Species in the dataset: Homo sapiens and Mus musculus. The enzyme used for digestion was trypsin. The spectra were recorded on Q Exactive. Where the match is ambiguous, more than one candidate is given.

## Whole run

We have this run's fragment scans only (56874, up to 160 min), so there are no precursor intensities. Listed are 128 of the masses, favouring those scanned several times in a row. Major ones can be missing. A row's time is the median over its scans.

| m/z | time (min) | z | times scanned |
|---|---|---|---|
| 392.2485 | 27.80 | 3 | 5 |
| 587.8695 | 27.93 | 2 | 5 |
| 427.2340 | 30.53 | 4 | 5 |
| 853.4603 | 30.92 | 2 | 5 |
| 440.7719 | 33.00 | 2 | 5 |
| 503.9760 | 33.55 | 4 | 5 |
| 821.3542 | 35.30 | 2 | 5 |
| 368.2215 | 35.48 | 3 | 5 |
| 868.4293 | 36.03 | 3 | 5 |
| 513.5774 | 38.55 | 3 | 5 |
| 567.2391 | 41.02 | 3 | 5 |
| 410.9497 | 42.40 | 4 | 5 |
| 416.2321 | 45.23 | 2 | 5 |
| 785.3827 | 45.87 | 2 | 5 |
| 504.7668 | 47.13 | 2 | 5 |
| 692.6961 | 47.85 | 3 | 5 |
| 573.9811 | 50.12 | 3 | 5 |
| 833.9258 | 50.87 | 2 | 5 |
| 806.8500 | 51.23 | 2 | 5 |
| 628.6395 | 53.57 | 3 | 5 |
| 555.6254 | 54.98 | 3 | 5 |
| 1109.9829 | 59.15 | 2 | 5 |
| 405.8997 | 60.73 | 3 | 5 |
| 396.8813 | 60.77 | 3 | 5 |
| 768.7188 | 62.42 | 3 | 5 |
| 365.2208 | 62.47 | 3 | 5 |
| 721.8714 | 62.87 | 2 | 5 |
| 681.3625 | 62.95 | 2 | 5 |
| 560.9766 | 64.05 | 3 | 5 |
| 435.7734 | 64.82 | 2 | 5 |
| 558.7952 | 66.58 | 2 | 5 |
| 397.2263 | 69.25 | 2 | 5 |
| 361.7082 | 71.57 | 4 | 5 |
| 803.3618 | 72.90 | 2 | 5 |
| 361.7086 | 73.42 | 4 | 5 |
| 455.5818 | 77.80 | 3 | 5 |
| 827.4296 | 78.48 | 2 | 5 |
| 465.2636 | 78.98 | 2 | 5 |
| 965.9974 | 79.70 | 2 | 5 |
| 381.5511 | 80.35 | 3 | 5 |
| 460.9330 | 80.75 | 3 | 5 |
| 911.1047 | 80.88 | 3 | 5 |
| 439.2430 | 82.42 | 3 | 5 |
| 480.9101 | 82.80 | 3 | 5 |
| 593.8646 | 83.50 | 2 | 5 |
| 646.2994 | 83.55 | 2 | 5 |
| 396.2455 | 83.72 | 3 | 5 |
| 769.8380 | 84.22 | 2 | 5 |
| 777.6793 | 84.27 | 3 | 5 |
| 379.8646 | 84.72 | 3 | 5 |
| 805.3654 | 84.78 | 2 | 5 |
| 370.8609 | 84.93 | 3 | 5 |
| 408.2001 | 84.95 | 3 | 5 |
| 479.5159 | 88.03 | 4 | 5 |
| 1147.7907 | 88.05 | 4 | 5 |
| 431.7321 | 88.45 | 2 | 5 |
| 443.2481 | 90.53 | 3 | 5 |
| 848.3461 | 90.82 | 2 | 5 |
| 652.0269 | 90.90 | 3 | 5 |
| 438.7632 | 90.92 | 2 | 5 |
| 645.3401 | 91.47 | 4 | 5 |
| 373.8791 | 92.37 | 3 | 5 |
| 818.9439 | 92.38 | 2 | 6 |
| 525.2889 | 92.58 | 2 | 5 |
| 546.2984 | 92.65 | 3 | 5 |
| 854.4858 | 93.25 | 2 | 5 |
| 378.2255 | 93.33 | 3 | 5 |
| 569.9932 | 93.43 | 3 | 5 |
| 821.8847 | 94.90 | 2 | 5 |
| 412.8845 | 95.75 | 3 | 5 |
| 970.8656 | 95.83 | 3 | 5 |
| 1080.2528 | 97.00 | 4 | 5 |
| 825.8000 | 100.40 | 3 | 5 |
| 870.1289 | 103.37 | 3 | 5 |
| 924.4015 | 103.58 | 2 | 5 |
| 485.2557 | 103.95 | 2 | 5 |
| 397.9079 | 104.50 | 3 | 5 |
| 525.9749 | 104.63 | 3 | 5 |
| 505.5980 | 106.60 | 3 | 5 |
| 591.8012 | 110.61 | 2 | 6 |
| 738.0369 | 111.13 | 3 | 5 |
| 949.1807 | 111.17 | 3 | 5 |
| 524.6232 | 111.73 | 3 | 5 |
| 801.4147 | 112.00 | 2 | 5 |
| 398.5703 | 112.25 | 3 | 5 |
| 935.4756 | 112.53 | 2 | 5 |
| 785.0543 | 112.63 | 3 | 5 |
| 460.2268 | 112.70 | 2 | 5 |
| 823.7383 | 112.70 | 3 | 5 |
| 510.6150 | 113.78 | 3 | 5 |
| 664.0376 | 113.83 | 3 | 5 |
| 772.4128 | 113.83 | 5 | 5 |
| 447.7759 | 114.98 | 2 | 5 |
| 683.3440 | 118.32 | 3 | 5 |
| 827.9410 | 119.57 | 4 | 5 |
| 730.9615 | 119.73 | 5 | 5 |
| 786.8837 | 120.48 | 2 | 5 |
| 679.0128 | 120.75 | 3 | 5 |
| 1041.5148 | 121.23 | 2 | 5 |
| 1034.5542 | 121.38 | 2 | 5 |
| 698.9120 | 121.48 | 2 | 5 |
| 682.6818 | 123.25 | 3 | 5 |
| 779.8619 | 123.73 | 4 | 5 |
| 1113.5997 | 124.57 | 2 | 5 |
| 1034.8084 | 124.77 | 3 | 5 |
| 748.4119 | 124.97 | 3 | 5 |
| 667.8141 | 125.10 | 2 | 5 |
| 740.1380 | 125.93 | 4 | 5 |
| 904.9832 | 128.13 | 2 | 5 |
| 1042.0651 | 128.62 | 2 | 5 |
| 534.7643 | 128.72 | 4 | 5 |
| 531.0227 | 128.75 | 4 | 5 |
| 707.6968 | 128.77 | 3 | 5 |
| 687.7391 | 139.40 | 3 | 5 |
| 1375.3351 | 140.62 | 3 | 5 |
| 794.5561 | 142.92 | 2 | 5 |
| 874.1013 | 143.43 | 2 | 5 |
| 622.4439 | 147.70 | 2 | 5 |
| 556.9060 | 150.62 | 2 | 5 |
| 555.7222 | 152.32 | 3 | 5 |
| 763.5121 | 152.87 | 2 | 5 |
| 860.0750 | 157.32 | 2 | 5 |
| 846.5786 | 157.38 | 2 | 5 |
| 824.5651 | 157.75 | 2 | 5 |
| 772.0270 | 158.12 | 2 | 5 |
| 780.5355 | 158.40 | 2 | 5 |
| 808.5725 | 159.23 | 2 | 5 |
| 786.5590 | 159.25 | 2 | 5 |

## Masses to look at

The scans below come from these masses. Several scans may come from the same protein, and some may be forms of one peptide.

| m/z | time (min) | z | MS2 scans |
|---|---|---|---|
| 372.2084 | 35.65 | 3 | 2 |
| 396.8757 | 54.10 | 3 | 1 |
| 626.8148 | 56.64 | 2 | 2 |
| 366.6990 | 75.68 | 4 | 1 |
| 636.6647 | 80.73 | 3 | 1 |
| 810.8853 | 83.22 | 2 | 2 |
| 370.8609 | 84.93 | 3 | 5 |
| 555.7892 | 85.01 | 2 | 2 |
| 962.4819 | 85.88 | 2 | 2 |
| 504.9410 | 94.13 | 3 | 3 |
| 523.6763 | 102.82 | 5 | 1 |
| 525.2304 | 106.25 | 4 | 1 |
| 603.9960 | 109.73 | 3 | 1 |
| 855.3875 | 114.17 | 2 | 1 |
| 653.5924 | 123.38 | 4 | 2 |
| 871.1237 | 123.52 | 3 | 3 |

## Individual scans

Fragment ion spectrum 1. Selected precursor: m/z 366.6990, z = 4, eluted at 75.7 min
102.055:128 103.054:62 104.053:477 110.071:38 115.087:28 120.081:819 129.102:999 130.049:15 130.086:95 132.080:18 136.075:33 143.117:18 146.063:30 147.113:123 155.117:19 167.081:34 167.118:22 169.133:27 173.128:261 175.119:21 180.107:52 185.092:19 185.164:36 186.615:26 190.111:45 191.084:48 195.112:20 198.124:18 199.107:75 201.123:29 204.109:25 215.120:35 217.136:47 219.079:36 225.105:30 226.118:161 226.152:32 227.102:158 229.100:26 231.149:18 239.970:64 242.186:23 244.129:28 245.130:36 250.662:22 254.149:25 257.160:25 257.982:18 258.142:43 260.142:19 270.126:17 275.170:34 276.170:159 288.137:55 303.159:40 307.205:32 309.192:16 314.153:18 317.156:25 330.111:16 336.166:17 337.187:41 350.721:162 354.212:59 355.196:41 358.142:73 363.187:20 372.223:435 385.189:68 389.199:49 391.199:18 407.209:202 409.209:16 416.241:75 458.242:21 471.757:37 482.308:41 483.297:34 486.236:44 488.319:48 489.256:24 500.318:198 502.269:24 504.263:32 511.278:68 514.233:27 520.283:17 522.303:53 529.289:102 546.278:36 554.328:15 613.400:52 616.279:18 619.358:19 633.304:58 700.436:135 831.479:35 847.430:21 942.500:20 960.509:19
Interpreted peaks:
147.11: y1
275.17: y2
372.22: y3
186.62: y3^2+
500.32: y4
250.66: y4^2+
613.40: y5
307.21: y5^2+
700.44: y6
350.72: y6^2+
831.48: y7
416.24: y7^2+
960.51: y8
529.29: y9^2+
276.17: b2
407.21: b3
204.11: b3^2+
504.26: b4
633.30: b5
317.16: b5^2+
129.10: y1-H2O
130.09: y1-NH3
257.16: y2-H2O
258.14: y2-NH3
354.21: y3-H2O
355.20: y3-NH3
482.31: y4-H2O
483.30: y4-NH3
942.50: y8-H2O
471.76: y8-H2O^2+
520.28: y9-H2O^2+
389.20: b3-H2O
616.28: b5-NH3
173.13: internal SI-CO
191.08: internal MS-CO
198.12: internal PQ-CO
199.11: internal PE-CO
201.12: internal SI
219.08: internal MS
226.12: internal PQ
227.10: internal PE
229.10: internal MP
242.19: internal IK
260.14: internal KM
358.14: internal MPE
486.24: internal KMPE
102.06: immonium E
104.05: immonium M
120.08: immonium F
Top candidate: FKMPEMSIKPQK 99%
Source protein: Neuroblast differentiation-associated protein AHNAK (AHNAK, Q09666)

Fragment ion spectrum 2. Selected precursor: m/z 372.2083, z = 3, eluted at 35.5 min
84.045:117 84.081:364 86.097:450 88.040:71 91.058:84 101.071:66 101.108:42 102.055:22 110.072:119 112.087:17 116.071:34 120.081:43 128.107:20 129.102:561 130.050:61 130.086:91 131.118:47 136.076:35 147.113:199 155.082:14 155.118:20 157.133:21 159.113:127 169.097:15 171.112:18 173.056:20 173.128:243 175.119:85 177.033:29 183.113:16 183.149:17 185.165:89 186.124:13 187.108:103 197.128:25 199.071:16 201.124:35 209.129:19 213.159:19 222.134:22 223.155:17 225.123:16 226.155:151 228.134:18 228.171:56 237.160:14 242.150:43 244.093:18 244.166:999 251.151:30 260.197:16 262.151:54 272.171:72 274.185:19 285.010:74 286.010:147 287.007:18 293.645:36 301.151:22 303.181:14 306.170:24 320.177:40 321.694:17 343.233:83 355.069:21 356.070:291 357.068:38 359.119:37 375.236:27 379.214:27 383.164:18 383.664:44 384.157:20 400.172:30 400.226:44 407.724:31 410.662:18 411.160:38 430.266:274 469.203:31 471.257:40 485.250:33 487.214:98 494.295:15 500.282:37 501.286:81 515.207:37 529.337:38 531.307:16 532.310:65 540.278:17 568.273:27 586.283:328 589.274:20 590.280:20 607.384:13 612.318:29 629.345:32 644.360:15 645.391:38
Interpreted peaks:
147.11: y1
244.17: y2
343.23: y3
430.27: y4
529.34: y5
644.36: y6
228.17: b2
471.26: b5
586.28: b6
293.65: b6^2+
129.10: y1-H2O
130.09: y1-NH3
226.16: y2-H2O
568.27: b6-H2O
244.09: internal GDA
301.15: internal KGD
359.12: internal GDAD
84.08: immonium K-NH3
88.04: immonium D
101.11: immonium K
Top candidate: VKGDADVSVPK 99%
Source protein: Neuroblast differentiation-associated protein AHNAK (AHNAK, Q09666)

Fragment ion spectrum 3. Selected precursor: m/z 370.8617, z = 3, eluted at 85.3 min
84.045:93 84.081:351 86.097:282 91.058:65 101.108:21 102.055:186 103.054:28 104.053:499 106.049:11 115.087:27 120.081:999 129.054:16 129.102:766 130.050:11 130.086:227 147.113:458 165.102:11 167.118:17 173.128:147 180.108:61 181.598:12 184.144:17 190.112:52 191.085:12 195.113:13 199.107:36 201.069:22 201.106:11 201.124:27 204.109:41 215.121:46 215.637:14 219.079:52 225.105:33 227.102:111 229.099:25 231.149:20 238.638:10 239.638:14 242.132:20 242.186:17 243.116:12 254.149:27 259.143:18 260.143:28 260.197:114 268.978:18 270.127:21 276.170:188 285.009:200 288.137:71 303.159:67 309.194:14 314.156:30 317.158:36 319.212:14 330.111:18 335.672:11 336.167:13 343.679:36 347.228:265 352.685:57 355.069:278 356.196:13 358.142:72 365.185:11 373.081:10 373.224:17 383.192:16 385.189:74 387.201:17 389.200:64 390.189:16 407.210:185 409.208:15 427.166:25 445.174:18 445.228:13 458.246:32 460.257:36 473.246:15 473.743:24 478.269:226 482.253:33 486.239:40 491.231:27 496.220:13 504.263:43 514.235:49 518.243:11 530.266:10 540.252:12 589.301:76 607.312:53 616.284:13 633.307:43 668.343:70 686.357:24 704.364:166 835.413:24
Against scan 1, this peptide measures about 353.20 Da lighter. The peaks in common include scan 1's b2, b3, b3^2+, b4, b5, b5^2+ and y1. Shifted by that mass, divided by the ion's charge: scan 1's y5 to 260.20 (y2 here), y6 to 347.23 (y3 here), y7 to 478.27 (y4 here), y7^2+ to 239.64 (y4^2+ here), y8 to 607.31 (y5 here).
Interpreted peaks:
147.11: y1
260.20: y2
347.23: y3
478.27: y4
239.64: y4^2+
607.31: y5
704.36: y6
352.69: y6^2+
835.41: y7
482.25: y8^2+
276.17: b2
407.21: b3
204.11: b3^2+
504.26: b4
633.31: b5
317.16: b5^2+
129.10: y1-H2O
130.09: y1-NH3
242.19: y2-H2O
460.26: y4-H2O
589.30: y5-H2O
686.36: y6-H2O
343.68: y6-H2O^2+
473.25: y8-H2O^2+
473.74: y8-NH3^2+
259.14: b2-NH3
389.20: b3-H2O
616.28: b5-NH3
365.19: p-NH3^3+
173.13: internal SI-CO
191.09: internal MS-CO
199.11: internal PE-CO
201.07: internal MS-H2O
201.11: internal MP-CO
201.12: internal SI
219.08: internal MS
227.10: internal PE
229.10: internal MP
260.14: internal KM
358.14: internal MPE
445.17: internal PEMS
486.24: internal KMPE
84.05: immonium E-H2O
84.08: immonium K-NH3
86.10: immonium L/I
101.11: immonium K
102.06: immonium E
104.05: immonium M
120.08: immonium F
Top candidate: FKMPEMSIK 99%
Source protein: Neuroblast differentiation-associated protein AHNAK (AHNAK, Q09666)

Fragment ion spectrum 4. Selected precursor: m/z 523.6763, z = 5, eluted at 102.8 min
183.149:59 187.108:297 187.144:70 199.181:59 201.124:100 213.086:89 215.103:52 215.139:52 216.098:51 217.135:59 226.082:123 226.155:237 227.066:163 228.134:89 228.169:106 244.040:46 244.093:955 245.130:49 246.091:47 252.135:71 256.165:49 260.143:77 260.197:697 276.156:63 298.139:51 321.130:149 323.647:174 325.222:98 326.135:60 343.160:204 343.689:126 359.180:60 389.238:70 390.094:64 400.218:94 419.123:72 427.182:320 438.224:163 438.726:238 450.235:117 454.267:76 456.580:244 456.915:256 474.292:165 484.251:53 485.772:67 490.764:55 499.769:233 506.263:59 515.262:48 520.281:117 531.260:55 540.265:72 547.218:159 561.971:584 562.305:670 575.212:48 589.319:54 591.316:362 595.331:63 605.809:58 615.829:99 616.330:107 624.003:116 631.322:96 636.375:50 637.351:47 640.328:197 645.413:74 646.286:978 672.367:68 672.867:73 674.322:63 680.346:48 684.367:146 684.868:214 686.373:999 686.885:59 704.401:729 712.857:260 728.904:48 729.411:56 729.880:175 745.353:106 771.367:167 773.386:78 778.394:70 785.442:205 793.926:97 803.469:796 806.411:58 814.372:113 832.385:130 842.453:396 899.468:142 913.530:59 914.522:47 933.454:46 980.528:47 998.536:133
Interpreted peaks:
260.20: y2
474.29: y4
589.32: y5
686.37: y6
343.69: y6^2+
785.44: y7
913.53: y8
615.83: y11^2+
680.35: y12^2+
729.88: y13^2+
899.47: y16^2+
616.33: y11^2+ 13C
Top candidate: LKGDVDVSLPEVEGEMKVPDVDIK at M+3 90%
Source protein: Neuroblast differentiation-associated protein AHNAK (AHNAK, Q09666)

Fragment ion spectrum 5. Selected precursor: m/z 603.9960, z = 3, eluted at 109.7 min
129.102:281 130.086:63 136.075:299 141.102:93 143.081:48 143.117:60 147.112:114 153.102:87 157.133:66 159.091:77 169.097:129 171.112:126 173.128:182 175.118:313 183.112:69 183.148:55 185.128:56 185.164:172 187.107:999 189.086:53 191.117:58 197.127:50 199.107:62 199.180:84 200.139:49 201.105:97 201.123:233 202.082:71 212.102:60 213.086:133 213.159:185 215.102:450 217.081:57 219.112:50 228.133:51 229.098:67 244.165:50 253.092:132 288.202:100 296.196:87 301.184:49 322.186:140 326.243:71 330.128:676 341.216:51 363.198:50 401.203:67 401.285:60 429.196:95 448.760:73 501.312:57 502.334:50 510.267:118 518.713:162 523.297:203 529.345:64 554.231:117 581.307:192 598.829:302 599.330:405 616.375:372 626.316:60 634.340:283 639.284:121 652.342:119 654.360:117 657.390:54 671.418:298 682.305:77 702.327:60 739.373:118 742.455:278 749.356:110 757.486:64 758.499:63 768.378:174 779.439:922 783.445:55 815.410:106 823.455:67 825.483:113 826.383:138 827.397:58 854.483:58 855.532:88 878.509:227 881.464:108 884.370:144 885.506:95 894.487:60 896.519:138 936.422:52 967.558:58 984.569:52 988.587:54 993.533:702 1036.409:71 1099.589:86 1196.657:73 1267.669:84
Interpreted peaks:
147.11: y1
244.17: y2
301.18: y3
657.39: y6
885.51: y8
984.57: y9
1099.59: y10
1196.66: y11
598.83: y11^2+
169.10: b2
129.10: y1-H2O
130.09: y1-NH3
141.10: a2
599.33: y11^2+ 13C
Top candidate: APKVSMPDVDLN[Deamidated]LKGPK 85%
Source protein: Neuroblast differentiation-associated protein AHNAK (AHNAK, Q09666)

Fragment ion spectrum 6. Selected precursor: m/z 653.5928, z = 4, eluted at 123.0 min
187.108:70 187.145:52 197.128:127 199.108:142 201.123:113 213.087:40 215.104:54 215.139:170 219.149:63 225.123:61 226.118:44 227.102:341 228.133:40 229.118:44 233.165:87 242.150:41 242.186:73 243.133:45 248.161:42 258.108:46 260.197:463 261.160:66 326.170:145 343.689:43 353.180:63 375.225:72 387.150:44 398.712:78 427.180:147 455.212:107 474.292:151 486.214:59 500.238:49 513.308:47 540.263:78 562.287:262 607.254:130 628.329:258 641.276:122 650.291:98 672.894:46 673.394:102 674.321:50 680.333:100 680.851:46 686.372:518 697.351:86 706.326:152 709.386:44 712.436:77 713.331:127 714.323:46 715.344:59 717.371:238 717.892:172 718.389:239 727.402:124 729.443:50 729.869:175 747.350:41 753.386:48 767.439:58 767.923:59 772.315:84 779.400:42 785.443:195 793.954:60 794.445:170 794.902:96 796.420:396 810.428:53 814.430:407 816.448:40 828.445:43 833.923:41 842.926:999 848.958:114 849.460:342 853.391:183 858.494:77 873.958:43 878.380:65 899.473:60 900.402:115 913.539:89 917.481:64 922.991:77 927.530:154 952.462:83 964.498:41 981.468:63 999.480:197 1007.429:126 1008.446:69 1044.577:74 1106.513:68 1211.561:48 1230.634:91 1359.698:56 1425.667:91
Interpreted peaks:
260.20: y2
375.23: y3
474.29: y4
686.37: y6
343.69: y6^2+
785.44: y7
913.54: y8
1044.58: y9
1230.63: y11
1359.70: y12
729.87: y13^2+
842.93: y15^2+
562.29: y15^3+
899.47: y16^2+
242.19: b2
513.31: b5
628.33: b6
727.40: b7
814.43: b8
767.44: y7-H2O
833.92: y15-H2O^2+
199.11: b4-NH3^2+
709.39: b7-H2O
796.42: b8-H2O
398.71: b8-H2O^2+
187.11: internal VS
197.13: internal VP
201.12: internal SL
213.09: internal PD
215.10: internal DV
227.10: internal PE
229.12: internal EV
326.17: internal PEV
387.15: internal GDVD
427.18: internal PDVD
455.21: internal PEVE
540.26: internal PDVDI
641.28: internal PEVEGE
Top candidate: LKGDVDVSLPEVEGEMKVPDVDIK 99%
Source protein: Neuroblast differentiation-associated protein AHNAK (AHNAK, Q09666)

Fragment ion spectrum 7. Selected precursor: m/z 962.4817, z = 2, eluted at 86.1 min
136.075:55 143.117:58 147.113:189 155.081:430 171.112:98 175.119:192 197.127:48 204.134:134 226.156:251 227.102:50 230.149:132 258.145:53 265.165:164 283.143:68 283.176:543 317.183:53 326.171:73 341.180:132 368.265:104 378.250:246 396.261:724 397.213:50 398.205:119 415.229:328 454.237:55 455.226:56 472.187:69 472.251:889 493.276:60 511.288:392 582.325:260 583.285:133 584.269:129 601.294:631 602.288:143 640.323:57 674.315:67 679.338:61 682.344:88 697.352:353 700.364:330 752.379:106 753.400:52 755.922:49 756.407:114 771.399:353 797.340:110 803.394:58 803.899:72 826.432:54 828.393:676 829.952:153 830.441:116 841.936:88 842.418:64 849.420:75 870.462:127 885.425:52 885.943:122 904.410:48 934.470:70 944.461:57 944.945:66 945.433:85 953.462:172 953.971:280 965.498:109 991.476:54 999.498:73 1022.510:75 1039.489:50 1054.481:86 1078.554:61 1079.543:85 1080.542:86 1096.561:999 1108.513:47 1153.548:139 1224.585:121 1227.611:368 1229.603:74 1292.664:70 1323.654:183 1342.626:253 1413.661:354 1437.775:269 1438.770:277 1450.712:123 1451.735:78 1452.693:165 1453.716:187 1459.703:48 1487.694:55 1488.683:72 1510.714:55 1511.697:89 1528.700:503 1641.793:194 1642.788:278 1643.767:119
Interpreted peaks:
147.11: y1
204.13: y2
415.23: y4
472.25: y5
601.29: y6
700.36: y7
771.40: y8
870.46: y9
999.50: y10
1096.56: y11
1227.61: y12
1342.63: y13
1413.66: y14
1528.70: y15
1641.79: y16
885.43: y17^2+
155.08: b2
283.18: b3
396.26: b4
511.29: b5
582.33: b6
697.35: b7
828.39: b8
1054.48: b10
1153.55: b11
1224.59: b12
1323.65: b13
1452.69: b14
803.90: b16^2+
398.21: y4-NH3
455.23: y5-NH3
583.29: y6-H2O
584.27: y6-NH3
682.34: y7-H2O
753.40: y8-H2O
1078.55: y11-H2O
1079.54: y11-NH3
265.17: b3-H2O
378.25: b4-H2O
493.28: b5-H2O
679.34: b7-H2O
368.27: a4
953.46: p-H2O^2+
953.97: p-NH3^2+
143.12: internal VA-CO
171.11: internal VA
226.16: internal PK
227.10: internal PE
326.17: internal PEV
1080.54: y11-NH3 13C
1642.79: y16 13C
Top candidate: GPKLDADMPEVAVEGPNGK 99%
Source protein: Neuroblast differentiation-associated protein AHNAK (AHNAK, Q09666)

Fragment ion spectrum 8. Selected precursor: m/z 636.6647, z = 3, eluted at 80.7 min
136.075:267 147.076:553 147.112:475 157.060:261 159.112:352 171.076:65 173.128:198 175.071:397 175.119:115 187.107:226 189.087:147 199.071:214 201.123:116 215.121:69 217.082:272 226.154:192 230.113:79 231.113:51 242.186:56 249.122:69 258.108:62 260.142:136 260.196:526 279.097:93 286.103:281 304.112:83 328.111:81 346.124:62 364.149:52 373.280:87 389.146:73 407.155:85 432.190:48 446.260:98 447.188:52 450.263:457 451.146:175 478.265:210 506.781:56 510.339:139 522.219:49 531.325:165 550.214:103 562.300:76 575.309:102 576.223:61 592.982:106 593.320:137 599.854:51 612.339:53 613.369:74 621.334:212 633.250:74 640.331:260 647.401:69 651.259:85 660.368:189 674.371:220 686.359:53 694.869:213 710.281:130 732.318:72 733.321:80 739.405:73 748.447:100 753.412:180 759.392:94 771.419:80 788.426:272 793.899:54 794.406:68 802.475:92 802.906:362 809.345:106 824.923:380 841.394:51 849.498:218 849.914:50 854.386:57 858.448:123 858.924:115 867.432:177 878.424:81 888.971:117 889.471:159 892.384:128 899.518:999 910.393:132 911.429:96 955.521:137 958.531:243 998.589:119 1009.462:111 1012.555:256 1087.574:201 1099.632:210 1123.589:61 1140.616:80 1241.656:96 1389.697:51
Interpreted peaks:
147.11: y1
260.20: y2
446.26: y4
674.37: y6
899.52: y8
450.26: y8^2+
998.59: y9
1099.63: y10
599.85: y11^2+
824.92: y15^2+
888.97: y16^2+
592.98: y16^3+
260.14: b2
432.19: b4
710.28: b6
809.35: b7
910.39: b8
1009.46: b9
242.19: y2-H2O
215.12: y4-NH3^2+
892.38: b8-H2O
447.19: b8-NH3^2+
451.15: internal GDYD
640.33: internal PKVEGE
136.08: immonium Y
593.32: y16^3+ 13C
889.47: y16^2+ 13C
Top candidate: MKGDYDVTVPKVEGEIK 99%
Source protein: Neuroblast differentiation-associated protein AHNAK (AHNAK, Q09666)
Likely co-fragmented peptide: SSESEFTQYTTHHILK (3+, m/z 636.64): b2 175.07, b3 304.11, y3 373.28, y4 510.34, y5 647.40, y6 748.45, y7 849.50, y8 1012.56, y9 1140.62, y10 1241.66

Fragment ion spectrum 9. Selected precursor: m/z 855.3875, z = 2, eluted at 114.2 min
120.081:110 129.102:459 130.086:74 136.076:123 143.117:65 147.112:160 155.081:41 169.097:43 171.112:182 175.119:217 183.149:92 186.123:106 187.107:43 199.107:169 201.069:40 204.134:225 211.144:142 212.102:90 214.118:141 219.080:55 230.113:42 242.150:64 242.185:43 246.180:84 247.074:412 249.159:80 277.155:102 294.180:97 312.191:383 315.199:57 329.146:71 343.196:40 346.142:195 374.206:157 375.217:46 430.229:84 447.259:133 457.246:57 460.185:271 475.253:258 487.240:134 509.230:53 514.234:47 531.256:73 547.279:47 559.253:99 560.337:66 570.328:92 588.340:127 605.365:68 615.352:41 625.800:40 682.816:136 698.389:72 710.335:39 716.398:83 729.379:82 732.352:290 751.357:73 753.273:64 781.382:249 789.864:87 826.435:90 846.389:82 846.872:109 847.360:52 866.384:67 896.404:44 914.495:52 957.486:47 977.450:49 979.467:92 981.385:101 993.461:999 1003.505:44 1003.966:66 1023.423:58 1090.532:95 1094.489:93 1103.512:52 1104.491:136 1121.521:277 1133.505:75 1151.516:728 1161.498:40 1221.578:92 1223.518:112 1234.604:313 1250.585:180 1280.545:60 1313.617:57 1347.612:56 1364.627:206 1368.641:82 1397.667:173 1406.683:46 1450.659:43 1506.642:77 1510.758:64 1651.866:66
Interpreted peaks:
147.11: y1
204.13: y2
430.23: y4
729.38: y7
957.49: y9
1151.52: y11
1250.59: y12
625.80: y12^2+
1364.63: y13
682.82: y13^2+
732.35: y14^2+
789.86: y15^2+
247.07: b2
346.14: b3
460.19: b4
559.25: b5
981.39: b9
1223.52: b11
1280.55: b12
1506.64: b14
129.10: y1-H2O
130.09: y1-NH3
186.12: y2-H2O
187.11: y2-NH3
1133.51: y11-H2O
1347.61: y13-NH3
219.08: a2
531.26: a5
846.87: p-NH3^2+
329.15: internal DVN
Top candidate: MDVNVGDIDIEGPEGK with a sodium ion in place of a proton (+21.982 Da) (unlocalised) 90%
Source protein: Neuroblast differentiation-associated protein AHNAK (AHNAK, Q09666)

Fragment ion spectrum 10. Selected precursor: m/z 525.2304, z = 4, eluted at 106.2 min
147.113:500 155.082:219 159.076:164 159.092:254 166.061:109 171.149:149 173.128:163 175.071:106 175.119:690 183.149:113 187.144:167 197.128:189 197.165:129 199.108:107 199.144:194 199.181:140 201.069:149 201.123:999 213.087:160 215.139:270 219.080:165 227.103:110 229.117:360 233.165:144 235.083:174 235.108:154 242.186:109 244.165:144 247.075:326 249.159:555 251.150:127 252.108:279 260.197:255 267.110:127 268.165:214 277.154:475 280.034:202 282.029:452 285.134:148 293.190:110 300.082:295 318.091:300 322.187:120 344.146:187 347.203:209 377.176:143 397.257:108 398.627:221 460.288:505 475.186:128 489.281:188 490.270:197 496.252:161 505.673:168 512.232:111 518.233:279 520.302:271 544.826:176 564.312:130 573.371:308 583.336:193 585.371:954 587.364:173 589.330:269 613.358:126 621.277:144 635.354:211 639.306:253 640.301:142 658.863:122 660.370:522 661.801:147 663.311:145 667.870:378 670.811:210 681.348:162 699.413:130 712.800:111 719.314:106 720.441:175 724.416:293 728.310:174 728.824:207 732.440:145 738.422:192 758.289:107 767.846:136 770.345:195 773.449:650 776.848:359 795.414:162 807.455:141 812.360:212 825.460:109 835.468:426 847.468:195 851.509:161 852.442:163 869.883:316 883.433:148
Interpreted peaks:
147.11: y1
260.20: y2
397.26: y3
583.34: y4
795.41: y6
852.44: y7
621.28: y10^2+
670.81: y11^2+
728.31: y12^2+
776.85: y13^2+
518.23: y13^3+
812.36: y14^2+
869.88: y15^2+
247.08: b2
475.19: b4
242.19: y2-H2O
681.35: y5-NH3
661.80: y11-H2O^2+
719.31: y12-H2O^2+
767.85: y13-H2O^2+
219.08: a2
344.15: internal DID
159.09: immonium W
Top candidate: MDIDAPDVDVHGPDWHLK and a calcium ion in place of two protons (+37.947 Da), position not fixed by the fragments 90%
Source protein: Neuroblast differentiation-associated protein AHNAK (AHNAK, Q09666)

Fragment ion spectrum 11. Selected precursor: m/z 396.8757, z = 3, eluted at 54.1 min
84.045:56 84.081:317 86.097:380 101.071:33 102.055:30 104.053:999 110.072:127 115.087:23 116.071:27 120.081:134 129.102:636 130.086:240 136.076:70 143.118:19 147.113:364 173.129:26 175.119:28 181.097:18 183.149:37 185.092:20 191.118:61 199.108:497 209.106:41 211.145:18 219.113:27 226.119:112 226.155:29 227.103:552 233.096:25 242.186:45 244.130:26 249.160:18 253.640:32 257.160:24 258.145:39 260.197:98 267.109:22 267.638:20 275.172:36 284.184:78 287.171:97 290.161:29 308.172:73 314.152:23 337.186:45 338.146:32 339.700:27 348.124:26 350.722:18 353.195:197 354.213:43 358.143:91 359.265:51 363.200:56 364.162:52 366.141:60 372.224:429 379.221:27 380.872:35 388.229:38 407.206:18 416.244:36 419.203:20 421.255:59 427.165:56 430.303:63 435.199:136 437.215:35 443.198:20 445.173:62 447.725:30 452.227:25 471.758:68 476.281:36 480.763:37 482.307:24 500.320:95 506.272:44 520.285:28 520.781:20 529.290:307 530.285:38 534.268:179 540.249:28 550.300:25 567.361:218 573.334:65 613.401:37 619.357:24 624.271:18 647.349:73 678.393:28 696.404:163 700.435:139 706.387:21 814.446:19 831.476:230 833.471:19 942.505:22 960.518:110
Compared with scan 1, the neutral mass is about 275.16 Da lighter. Shared peaks include scan 1's y4, y5, y6, y6^2+, y7, y7^2+, y8 and y9^2+. Shifted by that mass: scan 1's b5 to 358.14 (b3 here).
Interpreted peaks:
147.11: y1
275.17: y2
372.22: y3
500.32: y4
613.40: y5
700.44: y6
350.72: y6^2+
831.48: y7
416.24: y7^2+
960.52: y8
480.76: y8^2+
529.29: y9^2+
353.20: y9^3+
358.14: b3
129.10: y1-H2O
130.09: y1-NH3
257.16: y2-H2O
258.15: y2-NH3
354.21: y3-H2O
482.31: y4-H2O
814.45: y7-NH3
942.51: y8-H2O
471.76: y8-H2O^2+
520.29: y9-H2O^2+
520.78: y9-NH3^2+
348.12: internal EMS
445.17: internal PEMS
84.05: immonium E-H2O
84.08: immonium K-NH3
86.10: immonium L/I
101.07: immonium Q
102.06: immonium E
104.05: immonium M
Top candidate: MPEMSIKPQK 99%
Source protein: Neuroblast differentiation-associated protein AHNAK (AHNAK, Q09666)

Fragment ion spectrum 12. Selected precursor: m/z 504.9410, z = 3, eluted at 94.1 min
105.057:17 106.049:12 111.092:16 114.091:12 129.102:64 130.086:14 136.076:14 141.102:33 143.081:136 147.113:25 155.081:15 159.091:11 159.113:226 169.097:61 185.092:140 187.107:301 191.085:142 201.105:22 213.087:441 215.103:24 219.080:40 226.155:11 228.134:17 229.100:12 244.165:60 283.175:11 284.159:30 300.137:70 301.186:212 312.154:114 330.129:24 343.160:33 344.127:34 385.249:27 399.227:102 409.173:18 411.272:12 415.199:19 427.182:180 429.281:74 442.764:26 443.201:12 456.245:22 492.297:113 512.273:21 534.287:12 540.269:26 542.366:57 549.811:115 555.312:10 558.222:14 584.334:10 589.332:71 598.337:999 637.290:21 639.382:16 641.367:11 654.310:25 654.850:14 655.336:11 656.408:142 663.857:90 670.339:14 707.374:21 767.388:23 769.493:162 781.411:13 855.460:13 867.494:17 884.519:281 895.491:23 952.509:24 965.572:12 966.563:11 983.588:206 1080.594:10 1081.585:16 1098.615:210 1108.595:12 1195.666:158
Against scan 5, this peptide measures about 297.16 Da lighter. Recurring here: that scan's y1, y2 and y3.
Interpreted peaks:
147.11: y1
244.17: y2
301.19: y3
429.28: y4
542.37: y5
656.41: y6
769.49: y7
385.25: y7^2+
884.52: y8
442.76: y8^2+
983.59: y9
492.30: y9^2+
1098.62: y10
549.81: y10^2+
1195.67: y11
598.34: y11^2+
399.23: y11^3+
663.86: y12^2+
707.37: y13^2+
187.11: b2
415.20: b4
129.10: y1-H2O
130.09: y1-NH3
226.16: y2-H2O
283.18: y3-H2O
284.16: y3-NH3
411.27: y4-H2O
639.38: y6-NH3
867.49: y8-NH3
965.57: y9-H2O
966.56: y9-NH3
1080.59: y10-H2O
1081.59: y10-NH3
589.33: y11-H2O^2+
654.85: y12-H2O^2+
169.10: b2-H2O
300.14: b3-H2O
159.11: a2
155.08: internal GP
185.09: internal PD-CO
191.09: internal SM-CO
201.11: internal MP-CO
213.09: internal PD
215.10: internal DV
219.08: internal SM
228.13: internal LN
229.10: internal MP
312.15: internal PDV
330.13: internal DVD
343.16: internal DLN
344.13: internal MPD
427.18: internal PDVD
456.25: internal DLNL
540.27: internal PDVDL
654.31: internal PDVDLN
Top candidate: VSMPDVDLNLKGPK 99%
Source protein: Neuroblast differentiation-associated protein AHNAK (AHNAK, Q09666)

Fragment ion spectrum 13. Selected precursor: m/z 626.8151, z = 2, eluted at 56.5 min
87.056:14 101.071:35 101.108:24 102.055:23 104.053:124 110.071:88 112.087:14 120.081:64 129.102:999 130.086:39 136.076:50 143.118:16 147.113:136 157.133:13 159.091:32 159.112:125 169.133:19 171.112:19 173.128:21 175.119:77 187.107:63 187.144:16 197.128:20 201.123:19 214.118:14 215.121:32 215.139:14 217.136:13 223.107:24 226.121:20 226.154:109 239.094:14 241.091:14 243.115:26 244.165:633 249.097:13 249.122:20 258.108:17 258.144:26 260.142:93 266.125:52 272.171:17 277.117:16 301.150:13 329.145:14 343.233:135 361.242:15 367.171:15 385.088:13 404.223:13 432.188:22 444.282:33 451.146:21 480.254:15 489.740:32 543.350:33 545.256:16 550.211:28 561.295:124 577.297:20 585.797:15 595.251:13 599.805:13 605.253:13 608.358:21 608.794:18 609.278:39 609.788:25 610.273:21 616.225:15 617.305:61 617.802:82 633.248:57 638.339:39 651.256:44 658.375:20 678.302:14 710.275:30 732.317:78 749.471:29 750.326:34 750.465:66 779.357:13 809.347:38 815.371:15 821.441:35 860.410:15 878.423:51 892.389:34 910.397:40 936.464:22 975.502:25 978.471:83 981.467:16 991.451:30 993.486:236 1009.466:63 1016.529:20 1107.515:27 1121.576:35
Compared with scan 8, this peptide measures about 655.36 Da lighter. Shared peaks include that scan's b2, b4, b6, b7, b8, b9 and y1. Moved by the same mass, divided by the ion's charge: scan 8's y8 to 244.17 (y2 here), y9 to 343.23 (y3 here), y10 to 444.28 (y4 here), y16^2+ to 561.30 (y10^2+ here).
Interpreted peaks:
147.11: y1
244.17: y2
343.23: y3
444.28: y4
543.35: y5
658.38: y6
821.44: y7
936.46: y8
993.49: y9
1121.58: y10
561.30: y10^2+
260.14: b2
432.19: b4
595.25: b5
710.28: b6
809.35: b7
910.40: b8
1009.47: b9
129.10: y1-H2O
130.09: y1-NH3
226.15: y2-H2O
243.12: b2-NH3
892.39: b8-H2O
991.45: b9-H2O
981.47: a9
169.13: internal VP-CO
173.13: internal VT-CO
197.13: internal VP
201.12: internal VT
301.15: internal KGD
451.15: internal GDYD
101.11: immonium K
104.05: immonium M
136.08: immonium Y
Top candidate: MKGDYDVTVPK 99%
Source protein: Neuroblast differentiation-associated protein AHNAK (AHNAK, Q09666)
Likely co-fragmented peptide: SVASGGWQEPENPHTQR (3+, m/z 627.29): y1 175.12, b2 187.11, b3 258.14, y3 404.22, y5 638.34, y8 978.47, y9 1107.52

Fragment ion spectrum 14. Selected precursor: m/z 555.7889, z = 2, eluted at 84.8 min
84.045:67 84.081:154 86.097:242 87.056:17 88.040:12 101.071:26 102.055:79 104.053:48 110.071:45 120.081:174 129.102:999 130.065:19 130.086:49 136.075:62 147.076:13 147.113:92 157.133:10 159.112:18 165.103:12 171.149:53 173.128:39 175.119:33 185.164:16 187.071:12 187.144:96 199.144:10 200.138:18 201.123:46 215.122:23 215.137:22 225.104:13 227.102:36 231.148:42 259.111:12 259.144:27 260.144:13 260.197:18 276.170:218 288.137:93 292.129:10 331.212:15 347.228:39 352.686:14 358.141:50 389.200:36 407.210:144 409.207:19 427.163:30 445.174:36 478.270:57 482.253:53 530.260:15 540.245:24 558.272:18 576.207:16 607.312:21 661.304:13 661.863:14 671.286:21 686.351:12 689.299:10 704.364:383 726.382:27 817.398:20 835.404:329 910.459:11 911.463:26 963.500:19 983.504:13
Same neutral mass as scan 3, in a different charge state and at about the same time. Recurring here: scan 3's y2, y3, y4, y5, y6, y6^2+, y7 and y8^2+.
Interpreted peaks:
147.11: y1
260.20: y2
347.23: y3
478.27: y4
607.31: y5
704.36: y6
352.69: y6^2+
835.40: y7
963.50: y8
482.25: y8^2+
276.17: b2
407.21: b3
129.10: y1-H2O
130.09: y1-NH3
686.35: y6-H2O
817.40: y7-H2O
259.14: b2-NH3
389.20: b3-H2O
173.13: internal SI-CO
201.12: internal SI
227.10: internal PE
260.14: internal KM
358.14: internal MPE
445.17: internal PEMS
84.05: immonium E-H2O
84.08: immonium K-NH3
86.10: immonium L/I
102.06: immonium E
104.05: immonium M
120.08: immonium F
Top candidate: FKMPEMSIK 99%
Source protein: Neuroblast differentiation-associated protein AHNAK (AHNAK, Q09666)

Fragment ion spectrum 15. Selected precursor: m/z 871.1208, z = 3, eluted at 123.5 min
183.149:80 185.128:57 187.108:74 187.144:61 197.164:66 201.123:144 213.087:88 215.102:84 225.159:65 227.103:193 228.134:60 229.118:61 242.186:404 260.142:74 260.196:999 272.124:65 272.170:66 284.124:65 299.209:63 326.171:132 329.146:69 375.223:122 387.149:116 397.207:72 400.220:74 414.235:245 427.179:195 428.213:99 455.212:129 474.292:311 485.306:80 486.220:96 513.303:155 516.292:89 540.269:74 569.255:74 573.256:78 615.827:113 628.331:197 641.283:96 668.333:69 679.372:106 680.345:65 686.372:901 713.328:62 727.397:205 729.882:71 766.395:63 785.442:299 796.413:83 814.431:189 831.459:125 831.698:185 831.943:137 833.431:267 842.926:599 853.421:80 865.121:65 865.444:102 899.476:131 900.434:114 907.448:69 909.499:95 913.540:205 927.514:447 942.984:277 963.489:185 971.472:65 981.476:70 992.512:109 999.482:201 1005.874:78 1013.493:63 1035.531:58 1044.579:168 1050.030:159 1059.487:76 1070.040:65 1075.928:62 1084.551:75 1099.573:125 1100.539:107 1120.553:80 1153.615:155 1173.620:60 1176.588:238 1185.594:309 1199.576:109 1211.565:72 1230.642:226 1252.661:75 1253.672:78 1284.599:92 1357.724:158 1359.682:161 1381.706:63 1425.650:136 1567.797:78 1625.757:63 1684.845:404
Same neutral mass as scan 6, in a different charge state. The peaks in common include scan 6's y7, y8, y9, y11, y12, y13^2+, y15^2+ and y16^2+.
Interpreted peaks:
260.20: y2
375.22: y3
474.29: y4
686.37: y6
785.44: y7
913.54: y8
1044.58: y9
1173.62: y10
1230.64: y11
615.83: y11^2+
1359.68: y12
680.35: y12^2+
729.88: y13^2+
1684.85: y15
842.93: y15^2+
899.48: y16^2+
942.98: y17^2+
992.51: y18^2+
1050.03: y19^2+
1099.57: y20^2+
1185.59: y22^2+
833.43: y23^3+
242.19: b2
299.21: b3
414.24: b4
513.30: b5
628.33: b6
727.40: b7
814.43: b8
927.51: b9
1153.62: b11
1252.66: b12
1381.71: b13
1567.80: b15
963.49: b18^2+
1176.59: b22^2+
225.16: b2-NH3
397.21: b4-NH3
796.41: b8-H2O
909.50: b9-H2O
485.31: a5
865.12: p-H2O^3+
865.44: p-NH3^3+
187.11: internal VS
201.12: internal SL
213.09: internal PD
215.10: internal DV
227.10: internal PE
229.12: internal EV
260.14: internal MK
272.12: internal GDV
326.17: internal PEV
387.15: internal GDVD
400.22: internal KGDV
455.21: internal PEVE
540.27: internal PDVDI
641.28: internal PEVEGE
1253.67: b12 13C
Top candidate: LKGDVDVSLPEVEGEMKVPDVDIK 99%
Source protein: Neuroblast differentiation-associated protein AHNAK (AHNAK, Q09666)

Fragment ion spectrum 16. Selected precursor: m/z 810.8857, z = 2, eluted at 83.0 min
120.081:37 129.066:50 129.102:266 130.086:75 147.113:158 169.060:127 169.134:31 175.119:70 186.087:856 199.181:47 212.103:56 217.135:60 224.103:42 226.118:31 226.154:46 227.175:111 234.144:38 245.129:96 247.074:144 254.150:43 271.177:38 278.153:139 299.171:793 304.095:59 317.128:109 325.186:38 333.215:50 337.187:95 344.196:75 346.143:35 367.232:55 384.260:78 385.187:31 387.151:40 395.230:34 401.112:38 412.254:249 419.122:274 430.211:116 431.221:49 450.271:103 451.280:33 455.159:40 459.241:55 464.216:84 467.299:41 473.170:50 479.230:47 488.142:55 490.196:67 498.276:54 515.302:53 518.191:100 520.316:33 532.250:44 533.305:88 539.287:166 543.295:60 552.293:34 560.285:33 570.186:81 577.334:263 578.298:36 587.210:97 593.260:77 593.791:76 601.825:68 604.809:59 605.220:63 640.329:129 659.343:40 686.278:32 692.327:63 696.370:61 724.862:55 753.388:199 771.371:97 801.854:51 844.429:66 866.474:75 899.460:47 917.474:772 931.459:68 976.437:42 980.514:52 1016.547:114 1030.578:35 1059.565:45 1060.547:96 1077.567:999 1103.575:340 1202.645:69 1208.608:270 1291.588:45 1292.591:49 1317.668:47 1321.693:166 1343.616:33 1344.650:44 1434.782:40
Interpreted peaks:
147.11: y1
278.15: y2
464.22: y4
593.26: y5
692.33: y6
917.47: y8
459.24: y8^2+
1016.55: y9
1103.58: y10
552.29: y10^2+
1202.65: y11
601.83: y11^2+
1317.67: y12
659.34: y12^2+
724.86: y13^2+
304.10: b3
419.12: b4
518.19: b5
605.22: b6
1343.62: b13
129.10: y1-H2O
130.09: y1-NH3
899.46: y8-H2O
401.11: b4-H2O
587.21: b6-H2O
686.28: b7-H2O
490.20: a5
346.14: internal MDV
412.25: internal SVPK
640.33: internal PKVEGE
Top candidate: GDMDVSVPKVEGEMK 99%
Source protein: Neuroblast differentiation-associated protein AHNAK (AHNAK, Q09666)

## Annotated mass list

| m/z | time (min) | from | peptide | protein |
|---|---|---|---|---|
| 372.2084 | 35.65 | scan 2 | VKGDADVSVPK | AHNAK |
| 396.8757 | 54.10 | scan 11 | MPEMSIKPQK | AHNAK |
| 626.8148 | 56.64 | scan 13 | MKGDYDVTVPK | AHNAK |
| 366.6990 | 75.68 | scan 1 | FKMPEMSIKPQK | AHNAK |
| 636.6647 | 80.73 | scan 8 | MKGDYDVTVPKVEGEIK | AHNAK |
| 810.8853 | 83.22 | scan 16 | GDMDVSVPKVEGEMK | AHNAK |
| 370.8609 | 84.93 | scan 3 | FKMPEMSIK | AHNAK |
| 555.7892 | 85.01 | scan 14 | FKMPEMSIK | AHNAK |
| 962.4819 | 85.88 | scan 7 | GPKLDADMPEVAVEGPNGK | AHNAK |
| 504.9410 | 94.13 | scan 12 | VSMPDVDLNLKGPK | AHNAK |
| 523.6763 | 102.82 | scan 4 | LKGDVDVSLPEVEGEMKVPDVDIK at M+3 | AHNAK |
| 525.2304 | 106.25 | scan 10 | MDIDAPDVDVHGPDWHLK, carrying a calcium ion in place of two protons (+37.947 Da) at an undetermined site | AHNAK |
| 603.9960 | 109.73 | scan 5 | APKVSMPDVDLN[Deamidated]LKGPK | AHNAK |
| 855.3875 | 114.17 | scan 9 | MDVNVGDIDIEGPEGK, carrying a sodium ion in place of a proton (+21.982 Da) at an undetermined site | AHNAK |
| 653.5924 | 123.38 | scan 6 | LKGDVDVSLPEVEGEMKVPDVDIK | AHNAK |
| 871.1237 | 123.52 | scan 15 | LKGDVDVSLPEVEGEMKVPDVDIK | AHNAK |

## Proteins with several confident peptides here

- Scans 1, 2, 3, 4, 5, 6, 7, 8, 9, 10, 11, 12, 13, 14, 15 and 16: 13 peptides of Neuroblast differentiation-associated protein AHNAK (AHNAK, Q09666). These scans cover residues 1337-1360, 1439-1450, 1465-1481, 1620-1635, 1669-1683, 1778-1794, 1869-1879, 2030-2047 and 2350-2368 of its 5890 residues.